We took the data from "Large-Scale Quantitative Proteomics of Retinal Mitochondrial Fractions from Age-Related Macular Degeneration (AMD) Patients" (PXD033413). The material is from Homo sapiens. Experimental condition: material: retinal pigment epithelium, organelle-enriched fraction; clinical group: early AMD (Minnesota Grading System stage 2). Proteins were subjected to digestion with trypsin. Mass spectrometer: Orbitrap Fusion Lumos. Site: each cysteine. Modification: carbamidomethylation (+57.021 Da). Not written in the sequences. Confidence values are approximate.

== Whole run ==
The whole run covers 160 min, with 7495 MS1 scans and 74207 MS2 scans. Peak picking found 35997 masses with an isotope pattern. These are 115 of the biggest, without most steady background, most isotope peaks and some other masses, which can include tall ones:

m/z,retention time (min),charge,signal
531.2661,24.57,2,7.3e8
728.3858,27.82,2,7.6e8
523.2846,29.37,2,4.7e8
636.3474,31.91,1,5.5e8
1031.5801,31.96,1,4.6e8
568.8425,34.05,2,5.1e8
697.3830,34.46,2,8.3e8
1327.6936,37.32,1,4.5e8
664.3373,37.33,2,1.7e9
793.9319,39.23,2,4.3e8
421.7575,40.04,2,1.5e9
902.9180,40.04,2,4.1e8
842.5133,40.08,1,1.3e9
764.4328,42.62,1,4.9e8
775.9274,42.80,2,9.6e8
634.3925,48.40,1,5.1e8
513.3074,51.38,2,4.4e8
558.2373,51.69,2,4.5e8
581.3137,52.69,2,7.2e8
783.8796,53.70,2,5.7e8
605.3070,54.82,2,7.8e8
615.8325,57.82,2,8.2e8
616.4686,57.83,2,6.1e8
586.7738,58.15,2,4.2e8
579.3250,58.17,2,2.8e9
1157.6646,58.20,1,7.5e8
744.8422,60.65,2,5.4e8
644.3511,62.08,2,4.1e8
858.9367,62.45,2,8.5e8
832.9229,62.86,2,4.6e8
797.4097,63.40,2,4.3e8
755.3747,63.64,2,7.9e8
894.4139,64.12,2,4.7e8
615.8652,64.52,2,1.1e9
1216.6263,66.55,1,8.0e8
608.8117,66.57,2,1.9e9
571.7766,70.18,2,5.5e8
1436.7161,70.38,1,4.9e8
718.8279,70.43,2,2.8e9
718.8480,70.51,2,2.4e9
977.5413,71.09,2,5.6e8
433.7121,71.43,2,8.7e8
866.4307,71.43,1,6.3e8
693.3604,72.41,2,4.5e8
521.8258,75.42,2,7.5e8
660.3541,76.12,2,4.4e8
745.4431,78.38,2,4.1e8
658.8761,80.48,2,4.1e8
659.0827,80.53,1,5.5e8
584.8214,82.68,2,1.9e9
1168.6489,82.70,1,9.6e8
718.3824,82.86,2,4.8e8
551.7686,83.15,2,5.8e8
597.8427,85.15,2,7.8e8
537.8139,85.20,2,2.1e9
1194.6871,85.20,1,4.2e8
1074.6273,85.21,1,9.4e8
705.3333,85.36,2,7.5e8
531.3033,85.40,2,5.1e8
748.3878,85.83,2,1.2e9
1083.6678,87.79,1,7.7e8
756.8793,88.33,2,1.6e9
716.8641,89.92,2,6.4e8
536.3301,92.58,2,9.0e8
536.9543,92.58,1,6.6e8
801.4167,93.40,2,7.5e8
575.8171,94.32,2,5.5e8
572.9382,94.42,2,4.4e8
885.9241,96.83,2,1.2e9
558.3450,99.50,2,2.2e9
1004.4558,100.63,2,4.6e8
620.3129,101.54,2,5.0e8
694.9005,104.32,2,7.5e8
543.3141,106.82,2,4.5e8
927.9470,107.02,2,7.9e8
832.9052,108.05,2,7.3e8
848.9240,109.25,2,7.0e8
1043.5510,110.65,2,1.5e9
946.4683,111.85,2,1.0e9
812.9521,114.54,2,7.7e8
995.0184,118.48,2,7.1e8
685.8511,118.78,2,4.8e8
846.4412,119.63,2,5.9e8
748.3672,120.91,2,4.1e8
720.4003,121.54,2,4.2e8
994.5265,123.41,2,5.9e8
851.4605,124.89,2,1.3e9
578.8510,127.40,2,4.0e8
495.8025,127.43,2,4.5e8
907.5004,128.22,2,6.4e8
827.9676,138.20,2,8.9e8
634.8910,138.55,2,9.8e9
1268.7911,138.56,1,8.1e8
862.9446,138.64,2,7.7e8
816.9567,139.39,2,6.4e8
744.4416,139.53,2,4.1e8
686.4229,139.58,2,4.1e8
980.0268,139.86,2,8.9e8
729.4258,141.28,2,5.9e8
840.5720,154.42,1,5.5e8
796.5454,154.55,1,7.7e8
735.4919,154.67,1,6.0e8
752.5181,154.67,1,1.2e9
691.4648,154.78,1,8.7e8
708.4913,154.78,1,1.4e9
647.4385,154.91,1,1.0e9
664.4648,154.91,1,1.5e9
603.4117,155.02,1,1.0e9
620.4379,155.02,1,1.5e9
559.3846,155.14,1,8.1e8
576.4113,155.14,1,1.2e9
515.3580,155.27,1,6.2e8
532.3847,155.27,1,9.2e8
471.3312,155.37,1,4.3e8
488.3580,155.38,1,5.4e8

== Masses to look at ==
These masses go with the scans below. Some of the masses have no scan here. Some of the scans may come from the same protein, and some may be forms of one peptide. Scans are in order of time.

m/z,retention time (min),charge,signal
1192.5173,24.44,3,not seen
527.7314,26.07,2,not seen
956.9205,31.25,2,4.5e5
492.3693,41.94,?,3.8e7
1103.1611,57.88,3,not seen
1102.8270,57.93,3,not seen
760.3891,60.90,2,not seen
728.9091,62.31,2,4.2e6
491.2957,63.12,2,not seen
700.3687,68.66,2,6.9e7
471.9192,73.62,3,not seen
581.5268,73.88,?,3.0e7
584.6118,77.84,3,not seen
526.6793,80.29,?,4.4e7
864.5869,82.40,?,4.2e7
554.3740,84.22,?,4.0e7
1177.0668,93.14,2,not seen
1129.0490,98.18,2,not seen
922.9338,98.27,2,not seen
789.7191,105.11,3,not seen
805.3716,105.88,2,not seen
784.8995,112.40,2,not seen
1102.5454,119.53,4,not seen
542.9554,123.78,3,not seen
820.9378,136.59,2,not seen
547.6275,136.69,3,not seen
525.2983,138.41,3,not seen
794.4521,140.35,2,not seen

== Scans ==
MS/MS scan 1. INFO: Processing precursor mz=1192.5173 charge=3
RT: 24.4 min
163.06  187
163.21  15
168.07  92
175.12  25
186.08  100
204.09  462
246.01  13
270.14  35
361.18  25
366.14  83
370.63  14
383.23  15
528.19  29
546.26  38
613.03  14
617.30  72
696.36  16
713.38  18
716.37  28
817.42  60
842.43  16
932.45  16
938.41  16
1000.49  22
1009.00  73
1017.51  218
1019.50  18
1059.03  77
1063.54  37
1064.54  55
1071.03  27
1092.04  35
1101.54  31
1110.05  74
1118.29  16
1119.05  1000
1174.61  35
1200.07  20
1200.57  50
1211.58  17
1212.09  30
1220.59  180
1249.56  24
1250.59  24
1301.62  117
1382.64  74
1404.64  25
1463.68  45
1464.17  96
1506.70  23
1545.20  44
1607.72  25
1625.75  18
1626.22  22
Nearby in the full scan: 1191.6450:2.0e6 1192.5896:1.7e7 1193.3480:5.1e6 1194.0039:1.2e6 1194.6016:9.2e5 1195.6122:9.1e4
Fragment ions: 168.07 HexNAc-2H2O oxonium, 175.12 y1, 186.08 HexNAc-H2O oxonium, 204.09 HexNAc oxonium, 270.14 b3-H2O, 361.18 y3, 366.14 HexHexNAc oxonium, 383.23 b4-H2O, 528.19 Hex2HexNAc oxonium, 546.26 y5, 617.30 y6, 713.38 b7-H2O, 716.37 y7, 817.42 y8, 842.43 b8-H2O, 932.45 y9, 1017.51 Y0^2, 1119.05 Y1^2, 1200.57 b11-NH3, 1220.59 Y2^2, 1301.62 b12-NH3, 1382.64 Y4^2, 1463.68 Y5^2, 1464.17 Y5^2 isotope
Sequence: ISSLQTTEKN[Glycan:HexNAc2Hex7]DTVAGQGER at M+1, 90%
From: Integrin alpha-V (ITGAV, P06756)

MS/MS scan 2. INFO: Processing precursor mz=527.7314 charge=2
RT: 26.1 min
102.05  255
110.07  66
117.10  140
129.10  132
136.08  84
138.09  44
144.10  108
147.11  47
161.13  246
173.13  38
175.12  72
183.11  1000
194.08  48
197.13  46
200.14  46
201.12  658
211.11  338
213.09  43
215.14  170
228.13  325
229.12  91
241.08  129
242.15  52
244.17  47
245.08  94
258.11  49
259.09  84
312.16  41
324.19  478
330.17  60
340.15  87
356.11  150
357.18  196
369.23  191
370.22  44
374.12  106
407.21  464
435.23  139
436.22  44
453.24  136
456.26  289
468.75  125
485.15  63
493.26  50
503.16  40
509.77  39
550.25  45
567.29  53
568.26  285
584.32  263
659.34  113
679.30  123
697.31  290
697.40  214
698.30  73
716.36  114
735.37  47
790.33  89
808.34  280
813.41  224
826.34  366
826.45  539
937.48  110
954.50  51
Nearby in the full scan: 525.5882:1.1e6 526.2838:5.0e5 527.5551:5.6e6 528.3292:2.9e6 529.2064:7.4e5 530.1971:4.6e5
Fragment ions: 102.05 a1, 136.08 Imm-Y, 144.10 y1-NH3, 161.13 y1, 201.12 a2, 211.11 b2-H2O, 229.12 b2, 324.19 y2, 330.17 a3, 340.15 b3-H2O, 356.11 internal EED-H2O, 374.12 internal EED, 435.23 y3-H2O, 453.24 y3, 503.16 internal EEDE, 550.25 y4-H2O, 568.26 y4, 679.30 y5-H2O, 697.31 y5, 808.34 y6-H2O, 826.34 y6
Sequence: EVEEDEYK[Methyl], 30%; else EVEEDE[Methyl]YK, 20%; else none of these, 50%
The peaks do not settle the modification site.
From: Endoplasmin (HSP90B1, P14625), if the peptide is right

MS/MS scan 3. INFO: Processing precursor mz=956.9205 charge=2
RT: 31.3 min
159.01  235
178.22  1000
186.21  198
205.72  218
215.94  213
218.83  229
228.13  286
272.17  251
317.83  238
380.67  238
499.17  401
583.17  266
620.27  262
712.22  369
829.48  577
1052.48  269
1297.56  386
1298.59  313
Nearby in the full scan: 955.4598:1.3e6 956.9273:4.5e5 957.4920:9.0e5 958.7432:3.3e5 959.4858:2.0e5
Fragment ions: 228.13 b3, 272.17 y2, 1052.48 y10, 1297.56 y13
Sequence: GAVMEQGTSSSMTAESSPR, 60%; else none of these, 40%
From: Serine/threonine-protein kinase WNK2 (WNK2, Q9Y3S1), if the peptide is right

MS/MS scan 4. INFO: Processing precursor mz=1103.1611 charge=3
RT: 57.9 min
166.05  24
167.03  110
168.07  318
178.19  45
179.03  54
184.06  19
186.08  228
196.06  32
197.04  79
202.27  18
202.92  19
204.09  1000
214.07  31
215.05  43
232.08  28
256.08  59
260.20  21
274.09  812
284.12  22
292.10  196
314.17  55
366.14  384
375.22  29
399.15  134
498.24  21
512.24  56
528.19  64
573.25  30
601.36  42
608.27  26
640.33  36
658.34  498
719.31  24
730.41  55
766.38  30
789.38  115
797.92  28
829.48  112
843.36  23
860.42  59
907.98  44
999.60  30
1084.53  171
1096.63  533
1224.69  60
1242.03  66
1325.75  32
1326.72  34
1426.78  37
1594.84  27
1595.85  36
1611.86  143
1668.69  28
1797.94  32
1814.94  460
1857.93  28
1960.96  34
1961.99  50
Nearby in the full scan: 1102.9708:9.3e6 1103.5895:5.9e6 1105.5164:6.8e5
Fragment ions: 168.07 HexNAc-2H2O oxonium, 186.08 HexNAc-H2O oxonium, 204.09 HexNAc oxonium, 260.20 y2, 366.14 HexHexNAc oxonium, 498.24 b5-H2O, 528.19 Hex2HexNAc oxonium, 601.36 y6, 730.41 y7, 766.38 b8-NH3, 829.48 y8, 907.98 Y1^2, 999.60 y10, 1096.63 y11, 1224.69 y12, 1325.75 y13, 1426.78 y14, 1611.86 Y0, 1814.94 Y1
Sequence: ANTTQPGIVEGGQVLK with an N-glycan of about 1696 Da, composition not settled, 90%
From: Integrin alpha-V (ITGAV, P06756)

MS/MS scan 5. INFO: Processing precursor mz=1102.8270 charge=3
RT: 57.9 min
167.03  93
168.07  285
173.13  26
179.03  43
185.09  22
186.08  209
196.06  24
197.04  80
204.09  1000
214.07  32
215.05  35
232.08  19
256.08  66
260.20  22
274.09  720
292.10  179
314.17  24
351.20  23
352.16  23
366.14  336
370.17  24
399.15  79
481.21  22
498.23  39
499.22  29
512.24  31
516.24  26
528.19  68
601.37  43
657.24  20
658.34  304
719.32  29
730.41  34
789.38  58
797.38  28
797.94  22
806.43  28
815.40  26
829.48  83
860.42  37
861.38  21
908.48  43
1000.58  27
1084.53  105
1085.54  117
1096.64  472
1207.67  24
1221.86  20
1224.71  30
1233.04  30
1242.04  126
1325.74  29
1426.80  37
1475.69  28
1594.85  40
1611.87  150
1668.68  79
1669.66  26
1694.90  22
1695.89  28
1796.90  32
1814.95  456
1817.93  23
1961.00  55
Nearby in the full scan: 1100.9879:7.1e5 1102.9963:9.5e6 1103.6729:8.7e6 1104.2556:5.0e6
Fragment ions: 168.07 HexNAc-2H2O oxonium, 186.08 HexNAc-H2O oxonium, 204.09 HexNAc oxonium, 260.20 y2, 274.09 NeuAc-H2O oxonium, 292.10 NeuAc oxonium, 366.14 HexHexNAc oxonium, 370.17 b4-H2O, 498.23 b5-H2O, 499.22 b5-NH3, 516.24 b5, 528.19 Hex2HexNAc oxonium, 601.37 y6, 657.24 HexHexNAcNeuAc oxonium, 730.41 y7, 806.43 Y0^2, 829.48 y8, 1096.64 y11, 1207.67 y12-NH3, 1224.71 y12, 1325.74 y13, 1426.80 y14, 1611.87 Y0, 1814.95 Y1, 1961.00 Y1+Fuc
Sequence: AN[Glycan:HexNAc3Hex4Fuc1NeuAc1]TTQPGIVEGGQVLK, 90%
From: Integrin alpha-V (ITGAV, P06756)

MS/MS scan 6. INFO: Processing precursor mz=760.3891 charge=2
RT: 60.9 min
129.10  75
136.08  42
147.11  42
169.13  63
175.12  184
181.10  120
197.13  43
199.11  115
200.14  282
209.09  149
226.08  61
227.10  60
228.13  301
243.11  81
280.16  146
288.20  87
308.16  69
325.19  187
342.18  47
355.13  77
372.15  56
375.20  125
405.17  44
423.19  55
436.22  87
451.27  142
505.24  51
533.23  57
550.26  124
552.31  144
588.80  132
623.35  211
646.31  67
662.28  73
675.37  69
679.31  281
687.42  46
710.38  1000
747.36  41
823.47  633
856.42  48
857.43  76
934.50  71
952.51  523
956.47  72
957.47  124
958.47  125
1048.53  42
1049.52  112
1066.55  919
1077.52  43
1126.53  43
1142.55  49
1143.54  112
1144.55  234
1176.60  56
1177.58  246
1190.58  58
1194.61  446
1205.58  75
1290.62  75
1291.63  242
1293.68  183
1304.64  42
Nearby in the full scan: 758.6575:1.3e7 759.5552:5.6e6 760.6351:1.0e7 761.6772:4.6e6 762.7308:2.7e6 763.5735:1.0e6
Fragment ions: 136.08 Imm-Y, 169.13 internal PV-CO, 175.12 y1, 197.13 internal PV, 199.11 a2, 200.14 internal VQ-CO, 209.09 b2-H2O, 227.10 b2, 228.13 internal VQ, 243.11 internal QN, 288.20 y2, 308.16 b3-H2O, 325.19 internal PVQ, 342.18 internal VQN, 372.15 internal QNE, 423.19 internal SATY, 436.22 b4-H2O, 451.27 y3, 550.26 b5-H2O, 552.31 y4, 588.80 y10-H2O^2, 623.35 y5, 679.31 b6-H2O, 710.38 y6, 823.47 y7, 934.50 y8-H2O, 952.51 y8, 1048.53 y9-H2O, 1049.52 y9-NH3, 1066.55 y9, 1176.60 y10-H2O, 1177.58 y10-NH3, 1194.61 y10, 1293.68 y11
Sequence: EPVQNEISATYIR, 99%
From: Nicotinamide/nicotinic acid mononucleotide adenylyltransferase 3 (NMNAT3, Q96T66)

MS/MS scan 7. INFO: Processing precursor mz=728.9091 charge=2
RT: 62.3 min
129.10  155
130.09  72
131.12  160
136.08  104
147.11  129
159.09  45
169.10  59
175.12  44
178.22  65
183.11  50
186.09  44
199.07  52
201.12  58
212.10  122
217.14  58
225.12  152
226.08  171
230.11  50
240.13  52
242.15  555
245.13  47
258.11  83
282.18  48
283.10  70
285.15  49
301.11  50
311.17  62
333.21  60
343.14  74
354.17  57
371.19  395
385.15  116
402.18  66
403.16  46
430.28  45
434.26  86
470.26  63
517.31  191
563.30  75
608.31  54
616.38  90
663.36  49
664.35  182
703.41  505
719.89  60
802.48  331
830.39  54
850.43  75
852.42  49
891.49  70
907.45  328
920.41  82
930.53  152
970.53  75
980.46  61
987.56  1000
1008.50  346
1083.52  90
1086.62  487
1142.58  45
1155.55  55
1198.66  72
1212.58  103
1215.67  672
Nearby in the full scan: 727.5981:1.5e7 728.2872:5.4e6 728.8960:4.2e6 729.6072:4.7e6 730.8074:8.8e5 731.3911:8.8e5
Fragment ions: 183.11 internal SL-H2O, 186.09 internal GQ, 201.12 internal SL, 225.12 b2-NH3, 230.11 internal QE-CO, 242.15 b2, 258.11 internal QE, 285.15 internal VGQ, 354.17 b3-NH3, 371.19 b3, 430.28 y3, 470.26 b4, 517.31 y4, 616.38 y5, 663.36 y12-H2O^2, 703.41 y6, 802.48 y7, 930.53 y8, 970.53 y9-NH3, 987.56 y9, 1086.62 y10, 1215.67 y11
Sequence: LQEVGQVSVSLQR[Methyl], 55%; else none of these, 45%
From: Integrin alpha-V (ITGAV, P06756), if the peptide is right

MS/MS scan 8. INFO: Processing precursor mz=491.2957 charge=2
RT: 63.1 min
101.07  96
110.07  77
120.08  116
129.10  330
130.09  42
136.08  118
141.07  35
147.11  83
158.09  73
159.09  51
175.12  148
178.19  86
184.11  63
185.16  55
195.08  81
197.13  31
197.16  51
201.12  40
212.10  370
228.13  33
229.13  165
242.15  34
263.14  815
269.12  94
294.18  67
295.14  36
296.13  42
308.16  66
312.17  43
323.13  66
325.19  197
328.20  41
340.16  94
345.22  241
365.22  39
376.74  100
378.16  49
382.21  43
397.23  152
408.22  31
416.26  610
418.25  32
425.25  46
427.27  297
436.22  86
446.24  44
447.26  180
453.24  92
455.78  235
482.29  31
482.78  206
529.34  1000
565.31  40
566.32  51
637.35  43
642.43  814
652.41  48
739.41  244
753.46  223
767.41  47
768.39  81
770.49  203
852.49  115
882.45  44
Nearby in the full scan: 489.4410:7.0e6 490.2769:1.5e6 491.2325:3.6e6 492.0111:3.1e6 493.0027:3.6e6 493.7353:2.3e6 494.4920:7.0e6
Fragment ions: 101.07 a2, 141.07 internal GT[Dehydrated], 158.09 y1-NH3, 175.12 y1, 184.11 a3, 212.10 b3, 242.15 internal QL, 269.12 internal GT[Dehydrated]Q, 312.17 a4, 323.13 b4-NH3, 325.19 internal T[Dehydrated]QL, 328.20 y3-NH3, 340.16 b4, 345.22 y3, 382.21 internal GT[Dehydrated]QL, 416.26 y4, 425.25 a5, 427.27 y8^2, 436.22 b5-NH3, 447.26 y9-NH3^2, 453.24 b5, 455.78 y9^2, 482.29 p-H2O^2, 482.78 p-NH3^2, 529.34 y5, 566.32 b6, 642.43 y6, 753.46 y7-NH3, 770.49 y7
Sequence: AGT[Dehydrated]QLLAGLR, 90%
From: Integrin alpha-V (ITGAV, P06756)

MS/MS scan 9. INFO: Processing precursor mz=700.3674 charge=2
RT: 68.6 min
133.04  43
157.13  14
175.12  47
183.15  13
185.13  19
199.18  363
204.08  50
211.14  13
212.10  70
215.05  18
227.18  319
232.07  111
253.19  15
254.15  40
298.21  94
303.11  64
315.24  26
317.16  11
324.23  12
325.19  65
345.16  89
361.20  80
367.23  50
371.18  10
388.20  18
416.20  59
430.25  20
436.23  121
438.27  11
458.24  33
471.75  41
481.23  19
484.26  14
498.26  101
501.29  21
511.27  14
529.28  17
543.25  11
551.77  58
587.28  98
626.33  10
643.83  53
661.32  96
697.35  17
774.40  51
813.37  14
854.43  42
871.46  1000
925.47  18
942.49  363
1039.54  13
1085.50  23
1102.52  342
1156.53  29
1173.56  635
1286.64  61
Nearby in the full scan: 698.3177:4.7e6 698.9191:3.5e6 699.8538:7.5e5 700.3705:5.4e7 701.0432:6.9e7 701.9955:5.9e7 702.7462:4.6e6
Fragment ions: 133.04 Imm-C(cam), 157.13 internal LA-CO, 175.12 y1, 183.15 internal PL-CO, 185.13 internal LA, 199.18 a2, 204.08 internal AC-CO, 211.14 internal PL, 227.18 b2, 232.07 internal AC, 298.21 b3, 303.11 internal ACA, 345.16 internal LAC, 361.20 y2, 416.20 internal LACA, 430.25 a4, 436.23 y6^2, 458.24 b4, 471.75 y7^2, 481.23 y3-NH3, 498.26 y3, 501.29 a5, 511.27 b5-H2O, 529.28 b5, 543.25 y8-NH3^2, 551.77 y8^2, 587.28 y9^2, 626.33 b6, 643.83 y10^2, 661.32 y4, 697.35 internal PLYHW, 774.40 y5, 854.43 y6-NH3, 871.46 y6, 925.47 y7-NH3, 942.49 y7, 1039.54 b9, 1085.50 y8-NH3, 1102.52 y8, 1156.53 y9-NH3, 1173.56 y9, 1286.64 y10
Sequence: ILACAPLYHWR, 99%
From: Integrin alpha-V (ITGAV, P06756)

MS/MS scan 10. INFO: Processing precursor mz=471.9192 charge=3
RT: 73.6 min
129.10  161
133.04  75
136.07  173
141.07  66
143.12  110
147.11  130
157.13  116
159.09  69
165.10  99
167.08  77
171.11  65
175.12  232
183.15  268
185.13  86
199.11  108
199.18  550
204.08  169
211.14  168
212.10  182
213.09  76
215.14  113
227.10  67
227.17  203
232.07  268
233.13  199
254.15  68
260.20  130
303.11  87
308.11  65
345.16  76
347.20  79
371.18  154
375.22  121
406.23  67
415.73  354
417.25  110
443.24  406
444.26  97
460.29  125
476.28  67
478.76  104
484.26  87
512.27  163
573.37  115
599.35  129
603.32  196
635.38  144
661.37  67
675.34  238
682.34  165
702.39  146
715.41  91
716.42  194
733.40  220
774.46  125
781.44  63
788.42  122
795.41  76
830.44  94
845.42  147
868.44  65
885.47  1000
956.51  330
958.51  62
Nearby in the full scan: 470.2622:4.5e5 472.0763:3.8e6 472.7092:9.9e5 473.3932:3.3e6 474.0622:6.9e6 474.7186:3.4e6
Against scan 9, the neutral mass is about 14.02 Da heavier. The peaks in common include that scan's b2. Shifted by that mass: scan 9's y2 to 375.22, y3 to 512.27, y4 to 675.34, y5 to 788.42, y6 to 885.47.
Fragment ions: 133.04 Imm-C(cam), 136.07 Imm-Y, 159.09 Imm-W, 199.18 a2, 227.17 b2, 303.11 internal ACA, 345.16 internal LAC, 375.22 y2, 443.24 y6^2, 478.76 y7^2, 512.27 y3, 675.34 y4, 788.42 y5, 868.44 y6-NH3, 885.47 y6, 956.51 y7
Sequence: ILACAPLYHWR[Methyl], 70%; else none of these, 30%
From: Integrin alpha-V (ITGAV, P06756), if the peptide is right

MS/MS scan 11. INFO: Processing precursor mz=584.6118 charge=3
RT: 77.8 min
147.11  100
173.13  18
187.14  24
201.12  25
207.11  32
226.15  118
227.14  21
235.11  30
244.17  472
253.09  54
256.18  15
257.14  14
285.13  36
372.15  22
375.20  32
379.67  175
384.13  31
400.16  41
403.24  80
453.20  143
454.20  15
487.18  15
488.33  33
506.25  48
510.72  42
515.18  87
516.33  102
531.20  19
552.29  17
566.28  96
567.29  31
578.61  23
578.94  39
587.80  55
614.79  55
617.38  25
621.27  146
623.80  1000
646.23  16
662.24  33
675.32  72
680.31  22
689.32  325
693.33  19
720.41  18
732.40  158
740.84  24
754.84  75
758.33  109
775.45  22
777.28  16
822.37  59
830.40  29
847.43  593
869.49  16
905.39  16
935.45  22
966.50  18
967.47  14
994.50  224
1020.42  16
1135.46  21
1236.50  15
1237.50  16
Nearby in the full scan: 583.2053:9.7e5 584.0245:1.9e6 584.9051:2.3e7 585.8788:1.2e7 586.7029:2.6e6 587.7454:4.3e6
Fragment ions: 147.11 y1, 226.15 y2-H2O, 227.14 y2-NH3, 244.17 y2, 253.09 internal HD, 256.18 b2, 257.14 internal FH-CO, 285.13 internal FH, 375.20 y3, 379.67 y6^2, 384.13 internal HDM, 400.16 internal DFH, 403.24 b3, 453.20 y7^2, 488.33 a4, 506.25 y4, 510.72 y8^2, 516.33 b4, 531.20 internal FHDM, 566.28 b9^2, 578.61 p-H2O^3, 578.94 p-NH3^3, 614.79 b10-H2O^2, 617.38 b5, 621.27 y5, 623.80 b10^2, 680.31 b11-H2O^2, 689.32 b11^2, 732.40 b6, 754.84 b12^2, 758.33 y6, 830.40 b7-NH3, 847.43 b7, 905.39 y7, 966.50 a8, 994.50 b8, 1020.42 y8, 1135.46 y9, 1236.50 y10, 1237.50 y10 isotope
Sequence: RVFITDDFHDMMPK, 99%
From: Endoplasmin (HSP90B1, P14625)

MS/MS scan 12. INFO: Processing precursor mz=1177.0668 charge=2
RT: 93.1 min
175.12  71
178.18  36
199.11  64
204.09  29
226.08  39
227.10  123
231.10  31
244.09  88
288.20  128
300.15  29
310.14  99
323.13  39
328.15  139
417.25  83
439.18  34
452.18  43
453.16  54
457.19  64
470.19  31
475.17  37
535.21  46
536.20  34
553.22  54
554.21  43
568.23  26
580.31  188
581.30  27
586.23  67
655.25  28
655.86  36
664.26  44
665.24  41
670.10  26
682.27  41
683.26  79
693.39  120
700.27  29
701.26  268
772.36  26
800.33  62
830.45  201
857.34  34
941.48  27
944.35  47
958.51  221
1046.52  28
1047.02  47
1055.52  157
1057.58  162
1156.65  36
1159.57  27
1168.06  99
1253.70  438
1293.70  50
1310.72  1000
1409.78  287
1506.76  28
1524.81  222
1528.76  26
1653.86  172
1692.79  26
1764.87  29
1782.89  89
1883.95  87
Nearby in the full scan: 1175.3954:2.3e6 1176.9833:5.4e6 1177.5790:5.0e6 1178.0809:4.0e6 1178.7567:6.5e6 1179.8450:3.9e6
Fragment ions: 175.12 y1, 199.11 internal PE-CO, 226.08 b2-H2O, 227.10 internal PE, 231.10 internal ET, 244.09 b2, 288.20 y2, 310.14 internal PET-H2O, 323.13 b3-H2O, 328.15 internal PET, 417.25 y3, 452.18 b4-H2O, 453.16 b4-NH3, 457.19 internal PETE, 470.19 b4, 475.17 internal TEED, 553.22 b5-H2O, 554.21 b5-NH3, 580.31 y4, 586.23 internal PETEE, 655.86 y11^2, 682.27 b6-H2O, 683.26 b6-NH3, 693.39 y5, 700.27 b6, 701.26 internal PETEED, 830.45 y6, 941.48 y7-NH3, 944.35 b8, 958.51 y7, 1046.52 y18-H2O^2, 1047.02 y18-H2O^2 isotope, 1055.52 y18^2, 1057.58 y8, 1156.65 y9, 1168.06 p-H2O^2, 1253.70 y10, 1293.70 y11-NH3, 1310.72 y11, 1409.78 y12, 1524.81 y13, 1653.86 y14, 1782.89 y15, 1883.95 y16
Sequence: ENPETEEDVGPVVQHIYELR, 99%
From: Integrin alpha-V (ITGAV, P06756)

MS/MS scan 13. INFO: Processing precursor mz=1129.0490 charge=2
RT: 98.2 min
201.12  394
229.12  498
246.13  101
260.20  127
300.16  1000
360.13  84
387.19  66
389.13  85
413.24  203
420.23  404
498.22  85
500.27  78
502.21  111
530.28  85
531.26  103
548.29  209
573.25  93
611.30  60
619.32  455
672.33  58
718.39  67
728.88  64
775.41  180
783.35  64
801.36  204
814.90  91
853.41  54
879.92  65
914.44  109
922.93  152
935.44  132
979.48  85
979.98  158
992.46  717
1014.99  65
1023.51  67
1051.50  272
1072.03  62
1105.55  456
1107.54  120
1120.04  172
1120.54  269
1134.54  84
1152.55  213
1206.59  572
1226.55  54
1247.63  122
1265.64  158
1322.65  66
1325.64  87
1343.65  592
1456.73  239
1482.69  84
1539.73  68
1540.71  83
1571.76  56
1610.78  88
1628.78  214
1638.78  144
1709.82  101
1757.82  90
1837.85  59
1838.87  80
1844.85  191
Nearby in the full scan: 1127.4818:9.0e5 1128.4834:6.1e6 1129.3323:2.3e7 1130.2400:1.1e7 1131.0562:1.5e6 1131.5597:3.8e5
Fragment ions: 201.12 a2, 229.12 b2, 260.20 y2, 300.16 b3, 360.13 internal AQC, 387.19 internal LSEG, 389.13 internal SEGD, 413.24 b4, 420.23 y3, 500.27 b5, 530.28 y4-H2O, 531.26 y4-NH3, 548.29 y4, 619.32 y5, 672.33 y12^2, 718.39 y6, 728.88 y13^2, 775.41 y7, 783.35 b8-H2O, 801.36 b8, 814.90 y15^2, 914.44 b9, 922.93 y17^2, 935.44 y8, 979.48 y18^2, 979.98 y18^2 isotope, 992.46 y9, 1014.99 y19^2, 1023.51 a10, 1051.50 b10, 1105.55 y10, 1120.04 p-H2O^2, 1120.54 p-NH3^2, 1134.54 b11-H2O, 1152.55 b11, 1206.59 y11, 1247.63 b12-H2O, 1265.64 b12, 1322.65 b13, 1325.64 y12-H2O, 1343.65 y12, 1456.73 y13, 1482.69 b14, 1571.76 y14, 1610.78 y15-H2O, 1628.78 y15, 1638.78 b16, 1709.82 b17, 1757.82 y16, 1844.85 y17
Sequence: DLALSEGDIHTLGCGVAQCLK, 99%
From: Integrin alpha-V (ITGAV, P06756)

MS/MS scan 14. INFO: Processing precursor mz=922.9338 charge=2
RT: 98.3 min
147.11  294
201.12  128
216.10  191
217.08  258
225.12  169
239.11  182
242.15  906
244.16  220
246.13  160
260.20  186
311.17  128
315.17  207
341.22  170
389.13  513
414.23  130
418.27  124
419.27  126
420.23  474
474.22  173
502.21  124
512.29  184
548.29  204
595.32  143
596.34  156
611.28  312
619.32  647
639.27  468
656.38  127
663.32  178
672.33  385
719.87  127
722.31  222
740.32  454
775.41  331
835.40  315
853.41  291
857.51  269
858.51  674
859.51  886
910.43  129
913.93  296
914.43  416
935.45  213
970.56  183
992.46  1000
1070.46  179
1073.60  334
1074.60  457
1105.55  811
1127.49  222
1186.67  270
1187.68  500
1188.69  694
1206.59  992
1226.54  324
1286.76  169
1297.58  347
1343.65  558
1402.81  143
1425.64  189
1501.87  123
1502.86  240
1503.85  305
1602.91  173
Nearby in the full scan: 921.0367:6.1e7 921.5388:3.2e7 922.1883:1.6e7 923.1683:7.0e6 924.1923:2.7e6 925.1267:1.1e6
Compared with scan 13, the neutral mass is about 412.23 Da lighter. The peaks in common include scan 13's y5, y7, y8, y9, y10, y11, y12 and y12^2. Moved by the same mass: scan 13's b8 to 389.13 (b4 here), b9 to 502.21 (b5 here), b10 to 639.27 (b6 here), b11 to 740.32 (b7 here), b12 to 853.41 (b8 here).
Fragment ions: 147.11 y1, 217.08 b2, 239.11 internal HT, 260.20 y2, 389.13 b4, 420.23 y3, 474.22 a5, 502.21 b5, 548.29 y4, 611.28 a6, 619.32 y5, 639.27 b6, 663.32 y12-H2O^2, 672.33 y12^2, 719.87 y13-H2O^2, 722.31 b7-H2O, 740.32 b7, 775.41 y7, 835.40 b8-H2O, 853.41 b8, 910.43 b9, 913.93 p-H2O^2, 914.43 p-NH3^2, 935.45 y8, 992.46 y9, 1070.46 b10, 1105.55 y10, 1127.49 b11, 1206.59 y11, 1226.54 b12, 1297.58 b13, 1343.65 y12, 1425.64 b14
Sequence: SEGDIHTLGCGVAQCLK, 99%
From: Integrin alpha-V (ITGAV, P06756)

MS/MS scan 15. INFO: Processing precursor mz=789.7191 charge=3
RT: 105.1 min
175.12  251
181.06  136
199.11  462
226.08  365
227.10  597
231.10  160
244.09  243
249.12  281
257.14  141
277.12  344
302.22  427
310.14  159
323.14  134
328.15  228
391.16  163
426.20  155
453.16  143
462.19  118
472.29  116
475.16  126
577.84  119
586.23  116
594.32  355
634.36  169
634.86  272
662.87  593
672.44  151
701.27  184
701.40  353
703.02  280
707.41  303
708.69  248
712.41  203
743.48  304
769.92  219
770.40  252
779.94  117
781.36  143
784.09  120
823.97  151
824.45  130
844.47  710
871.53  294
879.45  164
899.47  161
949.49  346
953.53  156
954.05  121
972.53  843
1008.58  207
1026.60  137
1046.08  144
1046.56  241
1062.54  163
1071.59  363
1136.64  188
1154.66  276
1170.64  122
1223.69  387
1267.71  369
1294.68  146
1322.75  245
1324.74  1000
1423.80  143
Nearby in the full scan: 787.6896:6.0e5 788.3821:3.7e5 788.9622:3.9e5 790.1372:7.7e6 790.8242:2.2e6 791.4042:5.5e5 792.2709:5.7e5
Relative to scan 12, the neutral mass is about 14.02 Da heavier. Shared peaks include scan 12's b2 and y1. Moved by the same mass: that scan's y4 to 594.32, y5 to 707.41, y6 to 844.47, y7 to 972.53, y8 to 1071.59.
Fragment ions: 175.12 y1, 199.11 internal PE-CO, 226.08 b2-H2O, 227.10 internal PE, 231.10 internal ET, 244.09 b2, 310.14 internal PET-H2O, 323.14 b3-H2O, 328.15 internal PET, 453.16 b4-NH3, 475.16 internal TEED, 586.23 internal PETEE, 594.32 y4, 634.36 y10^2, 662.87 y11^2, 701.27 internal PETEED, 707.41 y5, 708.69 y18^3, 712.41 y12^2, 769.92 y13^2, 844.47 y6, 949.49 y16^2, 972.53 y7, 1062.54 y18^2, 1071.59 y8, 1267.71 y10, 1324.74 y11, 1423.80 y12
Sequence: ENPETEEDVGPVVQHIYE[Methyl]LR, 60%; else ENPETEEDVGPVVQHIYELR[Methyl], 20%; else none of these, 20%
The peaks do not settle the modification site.
From: Integrin alpha-V (ITGAV, P06756), if the peptide is right

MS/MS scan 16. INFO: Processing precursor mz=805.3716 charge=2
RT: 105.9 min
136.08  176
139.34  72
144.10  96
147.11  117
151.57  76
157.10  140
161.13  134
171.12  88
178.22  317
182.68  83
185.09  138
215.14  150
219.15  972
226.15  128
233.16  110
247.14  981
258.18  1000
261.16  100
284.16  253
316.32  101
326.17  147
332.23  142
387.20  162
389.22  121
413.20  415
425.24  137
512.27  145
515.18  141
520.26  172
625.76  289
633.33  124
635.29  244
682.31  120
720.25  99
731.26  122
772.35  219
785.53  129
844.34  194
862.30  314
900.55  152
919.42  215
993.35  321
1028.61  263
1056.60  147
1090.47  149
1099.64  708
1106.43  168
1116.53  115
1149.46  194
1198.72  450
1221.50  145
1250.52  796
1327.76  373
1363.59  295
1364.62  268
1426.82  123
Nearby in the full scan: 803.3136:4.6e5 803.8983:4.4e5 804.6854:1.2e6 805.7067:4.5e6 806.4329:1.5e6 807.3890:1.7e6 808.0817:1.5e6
Fragment ions: none made
Sequence: no peptide assigned

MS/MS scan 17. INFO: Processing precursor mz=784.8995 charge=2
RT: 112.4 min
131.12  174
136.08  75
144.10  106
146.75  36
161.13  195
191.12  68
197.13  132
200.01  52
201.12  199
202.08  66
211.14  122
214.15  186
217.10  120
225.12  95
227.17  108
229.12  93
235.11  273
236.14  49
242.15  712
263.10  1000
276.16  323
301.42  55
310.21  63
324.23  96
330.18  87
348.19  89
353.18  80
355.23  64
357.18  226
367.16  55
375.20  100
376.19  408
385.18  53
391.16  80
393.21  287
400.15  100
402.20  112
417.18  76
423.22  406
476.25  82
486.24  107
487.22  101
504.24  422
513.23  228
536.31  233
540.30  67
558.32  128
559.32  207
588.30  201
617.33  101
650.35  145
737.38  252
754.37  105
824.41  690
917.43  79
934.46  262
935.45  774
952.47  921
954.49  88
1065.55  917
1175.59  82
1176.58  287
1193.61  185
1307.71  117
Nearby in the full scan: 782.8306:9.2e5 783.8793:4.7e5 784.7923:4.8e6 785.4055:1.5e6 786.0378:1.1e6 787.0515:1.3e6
Fragment ions: none made
Sequence: no peptide assigned

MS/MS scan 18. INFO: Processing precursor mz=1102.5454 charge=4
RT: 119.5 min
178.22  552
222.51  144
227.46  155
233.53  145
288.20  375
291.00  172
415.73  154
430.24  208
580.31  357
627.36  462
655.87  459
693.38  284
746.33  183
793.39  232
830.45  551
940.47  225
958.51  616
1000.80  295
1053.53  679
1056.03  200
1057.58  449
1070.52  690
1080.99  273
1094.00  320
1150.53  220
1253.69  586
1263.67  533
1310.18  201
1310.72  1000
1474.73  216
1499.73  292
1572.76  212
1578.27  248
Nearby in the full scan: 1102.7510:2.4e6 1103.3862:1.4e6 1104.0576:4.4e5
Fragment ions: none made
Sequence: none found

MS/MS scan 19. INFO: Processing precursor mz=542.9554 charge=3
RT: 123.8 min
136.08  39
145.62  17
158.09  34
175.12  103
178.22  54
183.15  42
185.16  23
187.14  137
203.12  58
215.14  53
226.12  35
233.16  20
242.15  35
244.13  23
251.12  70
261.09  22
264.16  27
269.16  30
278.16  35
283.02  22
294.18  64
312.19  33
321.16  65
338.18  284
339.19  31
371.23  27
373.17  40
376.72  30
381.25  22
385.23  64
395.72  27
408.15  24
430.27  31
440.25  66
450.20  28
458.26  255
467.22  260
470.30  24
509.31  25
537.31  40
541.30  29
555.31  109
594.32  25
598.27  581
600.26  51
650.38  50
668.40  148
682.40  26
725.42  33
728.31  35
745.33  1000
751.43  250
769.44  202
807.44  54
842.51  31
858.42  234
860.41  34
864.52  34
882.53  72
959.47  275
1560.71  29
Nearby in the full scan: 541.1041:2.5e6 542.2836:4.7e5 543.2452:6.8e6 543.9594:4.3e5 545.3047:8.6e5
Fragment ions: 136.08 Imm-Y, 158.09 y1-NH3, 175.12 y1, 187.14 internal LT-CO, 215.14 internal LT, 226.12 b2-H2O, 244.13 b2, 261.09 internal ME, 269.16 b5-H2O^2, 278.16 b5^2, 294.18 internal LTP-H2O, 312.19 internal LTP, 321.16 y2-NH3, 338.18 y2, 373.17 y5^2, 385.23 b7^2, 430.27 a4, 440.25 b4-H2O, 450.20 y3-NH3, 458.26 b4, 467.22 y3, 537.31 b5-H2O, 555.31 b5, 598.27 y4, 650.38 b6-H2O, 668.40 b6, 728.31 y5-NH3, 745.33 y5, 751.43 b7-H2O, 769.44 b7, 858.42 y6, 864.52 b8-H2O, 882.53 b8, 959.47 y7
Sequence: DKLTPITIFMEYR, 99%
From: Integrin alpha-V (ITGAV, P06756)

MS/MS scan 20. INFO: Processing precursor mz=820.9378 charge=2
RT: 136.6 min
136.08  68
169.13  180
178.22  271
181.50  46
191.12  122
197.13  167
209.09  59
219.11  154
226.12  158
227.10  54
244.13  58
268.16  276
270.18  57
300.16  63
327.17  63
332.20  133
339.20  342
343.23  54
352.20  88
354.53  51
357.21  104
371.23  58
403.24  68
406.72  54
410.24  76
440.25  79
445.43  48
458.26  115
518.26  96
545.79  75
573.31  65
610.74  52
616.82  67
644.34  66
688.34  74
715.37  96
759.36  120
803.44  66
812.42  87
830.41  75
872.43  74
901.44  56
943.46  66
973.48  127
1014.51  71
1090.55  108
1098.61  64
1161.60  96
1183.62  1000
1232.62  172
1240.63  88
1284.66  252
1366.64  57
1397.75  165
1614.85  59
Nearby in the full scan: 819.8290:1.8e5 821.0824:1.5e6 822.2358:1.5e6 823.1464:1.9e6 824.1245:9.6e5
Compared with scan 19, the neutral mass is about 14.02 Da heavier. Recurring here: scan 19's b2 and b4. Moved by the same mass: scan 19's y2 to 352.20, y5 to 759.36, y6 to 872.43, y7 to 973.48.
Fragment ions: 136.08 Imm-Y, 226.12 b2-H2O, 227.10 b2-NH3, 244.13 b2, 339.20 b3-H2O, 352.20 y2, 357.21 b3, 440.25 b4-H2O, 458.26 b4, 759.36 y5, 812.42 p-NH3^2, 872.43 y6, 973.48 y7, 1183.62 y9, 1284.66 y10, 1397.75 y11
Sequence: DKLTPITIFMEYR[Methyl], 75%; else DKLTPITIFME[Methyl]YR, 10%
The peaks do not settle the modification site.
From: Integrin alpha-V (ITGAV, P06756)

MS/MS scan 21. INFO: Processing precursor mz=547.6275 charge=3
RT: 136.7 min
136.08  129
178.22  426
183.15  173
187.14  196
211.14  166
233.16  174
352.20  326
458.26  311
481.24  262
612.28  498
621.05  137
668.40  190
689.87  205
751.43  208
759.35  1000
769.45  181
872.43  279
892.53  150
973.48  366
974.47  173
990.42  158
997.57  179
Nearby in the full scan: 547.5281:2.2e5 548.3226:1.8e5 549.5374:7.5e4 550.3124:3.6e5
Compared with scan 19, this peptide measures about 14.02 Da heavier. The peaks in common include that scan's b4, b6 and b7. Moved by the same mass: that scan's y2 to 352.20, y3 to 481.24, y4 to 612.28, y5 to 759.35, y6 to 872.43.
Fragment ions: 136.08 Imm-Y, 183.15 internal PI-CO, 211.14 internal PI, 352.20 y2, 458.26 b4, 481.24 y3, 612.28 y4, 668.40 b6, 751.43 b7-H2O, 759.35 y5, 769.45 b7, 872.43 y6, 973.48 y7
Sequence: DKLTPITIFMEYR[Methyl], 70%; else DKLTPITIFME[Methyl]YR, 15%
The peaks do not settle the modification site.
From: Integrin alpha-V (ITGAV, P06756)

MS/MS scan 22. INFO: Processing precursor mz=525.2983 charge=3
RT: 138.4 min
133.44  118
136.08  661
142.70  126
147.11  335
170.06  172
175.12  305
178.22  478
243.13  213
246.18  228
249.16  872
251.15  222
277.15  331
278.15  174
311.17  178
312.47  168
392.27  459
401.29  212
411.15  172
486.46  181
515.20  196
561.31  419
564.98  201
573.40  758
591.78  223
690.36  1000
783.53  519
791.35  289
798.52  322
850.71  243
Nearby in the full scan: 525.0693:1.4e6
Fragment ions: 136.08 Imm-Y, 147.11 y1, 246.18 y2, 249.16 a2, 277.15 b2, 392.27 y7^2, 573.40 y5, 783.53 y7, 791.35 b7
Sequence: IYIGDDNPLTLIVK, 90%
From: Integrin alpha-V (ITGAV, P06756)

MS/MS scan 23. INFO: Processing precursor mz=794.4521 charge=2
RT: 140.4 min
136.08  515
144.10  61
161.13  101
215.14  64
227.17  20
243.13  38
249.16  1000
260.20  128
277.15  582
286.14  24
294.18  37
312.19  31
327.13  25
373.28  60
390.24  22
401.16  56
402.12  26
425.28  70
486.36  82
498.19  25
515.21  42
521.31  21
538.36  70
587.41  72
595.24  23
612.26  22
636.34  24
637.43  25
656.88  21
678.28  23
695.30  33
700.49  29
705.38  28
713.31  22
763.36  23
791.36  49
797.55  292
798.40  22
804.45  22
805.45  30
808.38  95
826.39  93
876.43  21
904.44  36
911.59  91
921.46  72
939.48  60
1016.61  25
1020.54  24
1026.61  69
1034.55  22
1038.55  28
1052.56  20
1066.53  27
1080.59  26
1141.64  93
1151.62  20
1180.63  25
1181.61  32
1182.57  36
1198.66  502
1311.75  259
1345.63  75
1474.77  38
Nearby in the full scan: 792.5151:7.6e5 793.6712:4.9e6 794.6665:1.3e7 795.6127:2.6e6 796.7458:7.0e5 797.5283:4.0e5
Fragment ions: none made
Sequence: unidentified

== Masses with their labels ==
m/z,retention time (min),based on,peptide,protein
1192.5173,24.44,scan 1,ISSLQTTEKN[Glycan:HexNAc2Hex7]DTVAGQGER at M+1,ITGAV
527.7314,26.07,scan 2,EVEEDEYK[Methyl] (only a guess),"HSP90B1, if the peptide is right"
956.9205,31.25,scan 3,GAVMEQGTSSSMTAESSPR (uncertain),"WNK2, if the peptide is right"
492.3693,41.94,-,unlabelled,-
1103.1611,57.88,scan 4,"ANTTQPGIVEGGQVLK with an N-glycan of about 1696 Da, composition not settled",ITGAV
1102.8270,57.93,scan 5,AN[Glycan:HexNAc3Hex4Fuc1NeuAc1]TTQPGIVEGGQVLK,ITGAV
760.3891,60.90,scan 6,EPVQNEISATYIR,NMNAT3
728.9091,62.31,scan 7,LQEVGQVSVSLQR[Methyl] (uncertain),"ITGAV, if the peptide is right"
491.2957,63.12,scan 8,AGT[Dehydrated]QLLAGLR,ITGAV
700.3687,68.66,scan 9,ILACAPLYHWR,ITGAV
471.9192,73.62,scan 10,ILACAPLYHWR[Methyl] (uncertain),"ITGAV, if the peptide is right"
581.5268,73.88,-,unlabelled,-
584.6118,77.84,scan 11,RVFITDDFHDMMPK,HSP90B1
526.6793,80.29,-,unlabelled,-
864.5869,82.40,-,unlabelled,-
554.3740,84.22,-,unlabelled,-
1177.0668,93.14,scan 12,ENPETEEDVGPVVQHIYELR,ITGAV
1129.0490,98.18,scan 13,DLALSEGDIHTLGCGVAQCLK,ITGAV
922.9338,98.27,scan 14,SEGDIHTLGCGVAQCLK,ITGAV
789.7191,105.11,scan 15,ENPETEEDVGPVVQHIYE[Methyl]LR (uncertain),"ITGAV, if the peptide is right"
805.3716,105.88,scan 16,unlabelled,-
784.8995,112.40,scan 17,unlabelled,-
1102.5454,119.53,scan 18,unlabelled,-
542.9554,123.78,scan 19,DKLTPITIFMEYR,ITGAV
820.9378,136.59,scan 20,DKLTPITIFMEYR[Methyl] (site uncertain),ITGAV
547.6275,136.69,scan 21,DKLTPITIFMEYR[Methyl] (site uncertain),ITGAV
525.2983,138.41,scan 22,IYIGDDNPLTLIVK,ITGAV
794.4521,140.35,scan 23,unlabelled,-

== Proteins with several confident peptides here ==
- Scans 1, 4, 5, 8, 9, 12, 13, 14, 19, 20, 21 and 22: 9 peptides of Integrin alpha-V (ITGAV, P06756). These scans cover residues 73-88, 135-145, 580-592, 647-660, 719-728, 794-813, 865-883 and 891-911 of its 1048 residues. Scans 7, 10 and 15 may belong here too.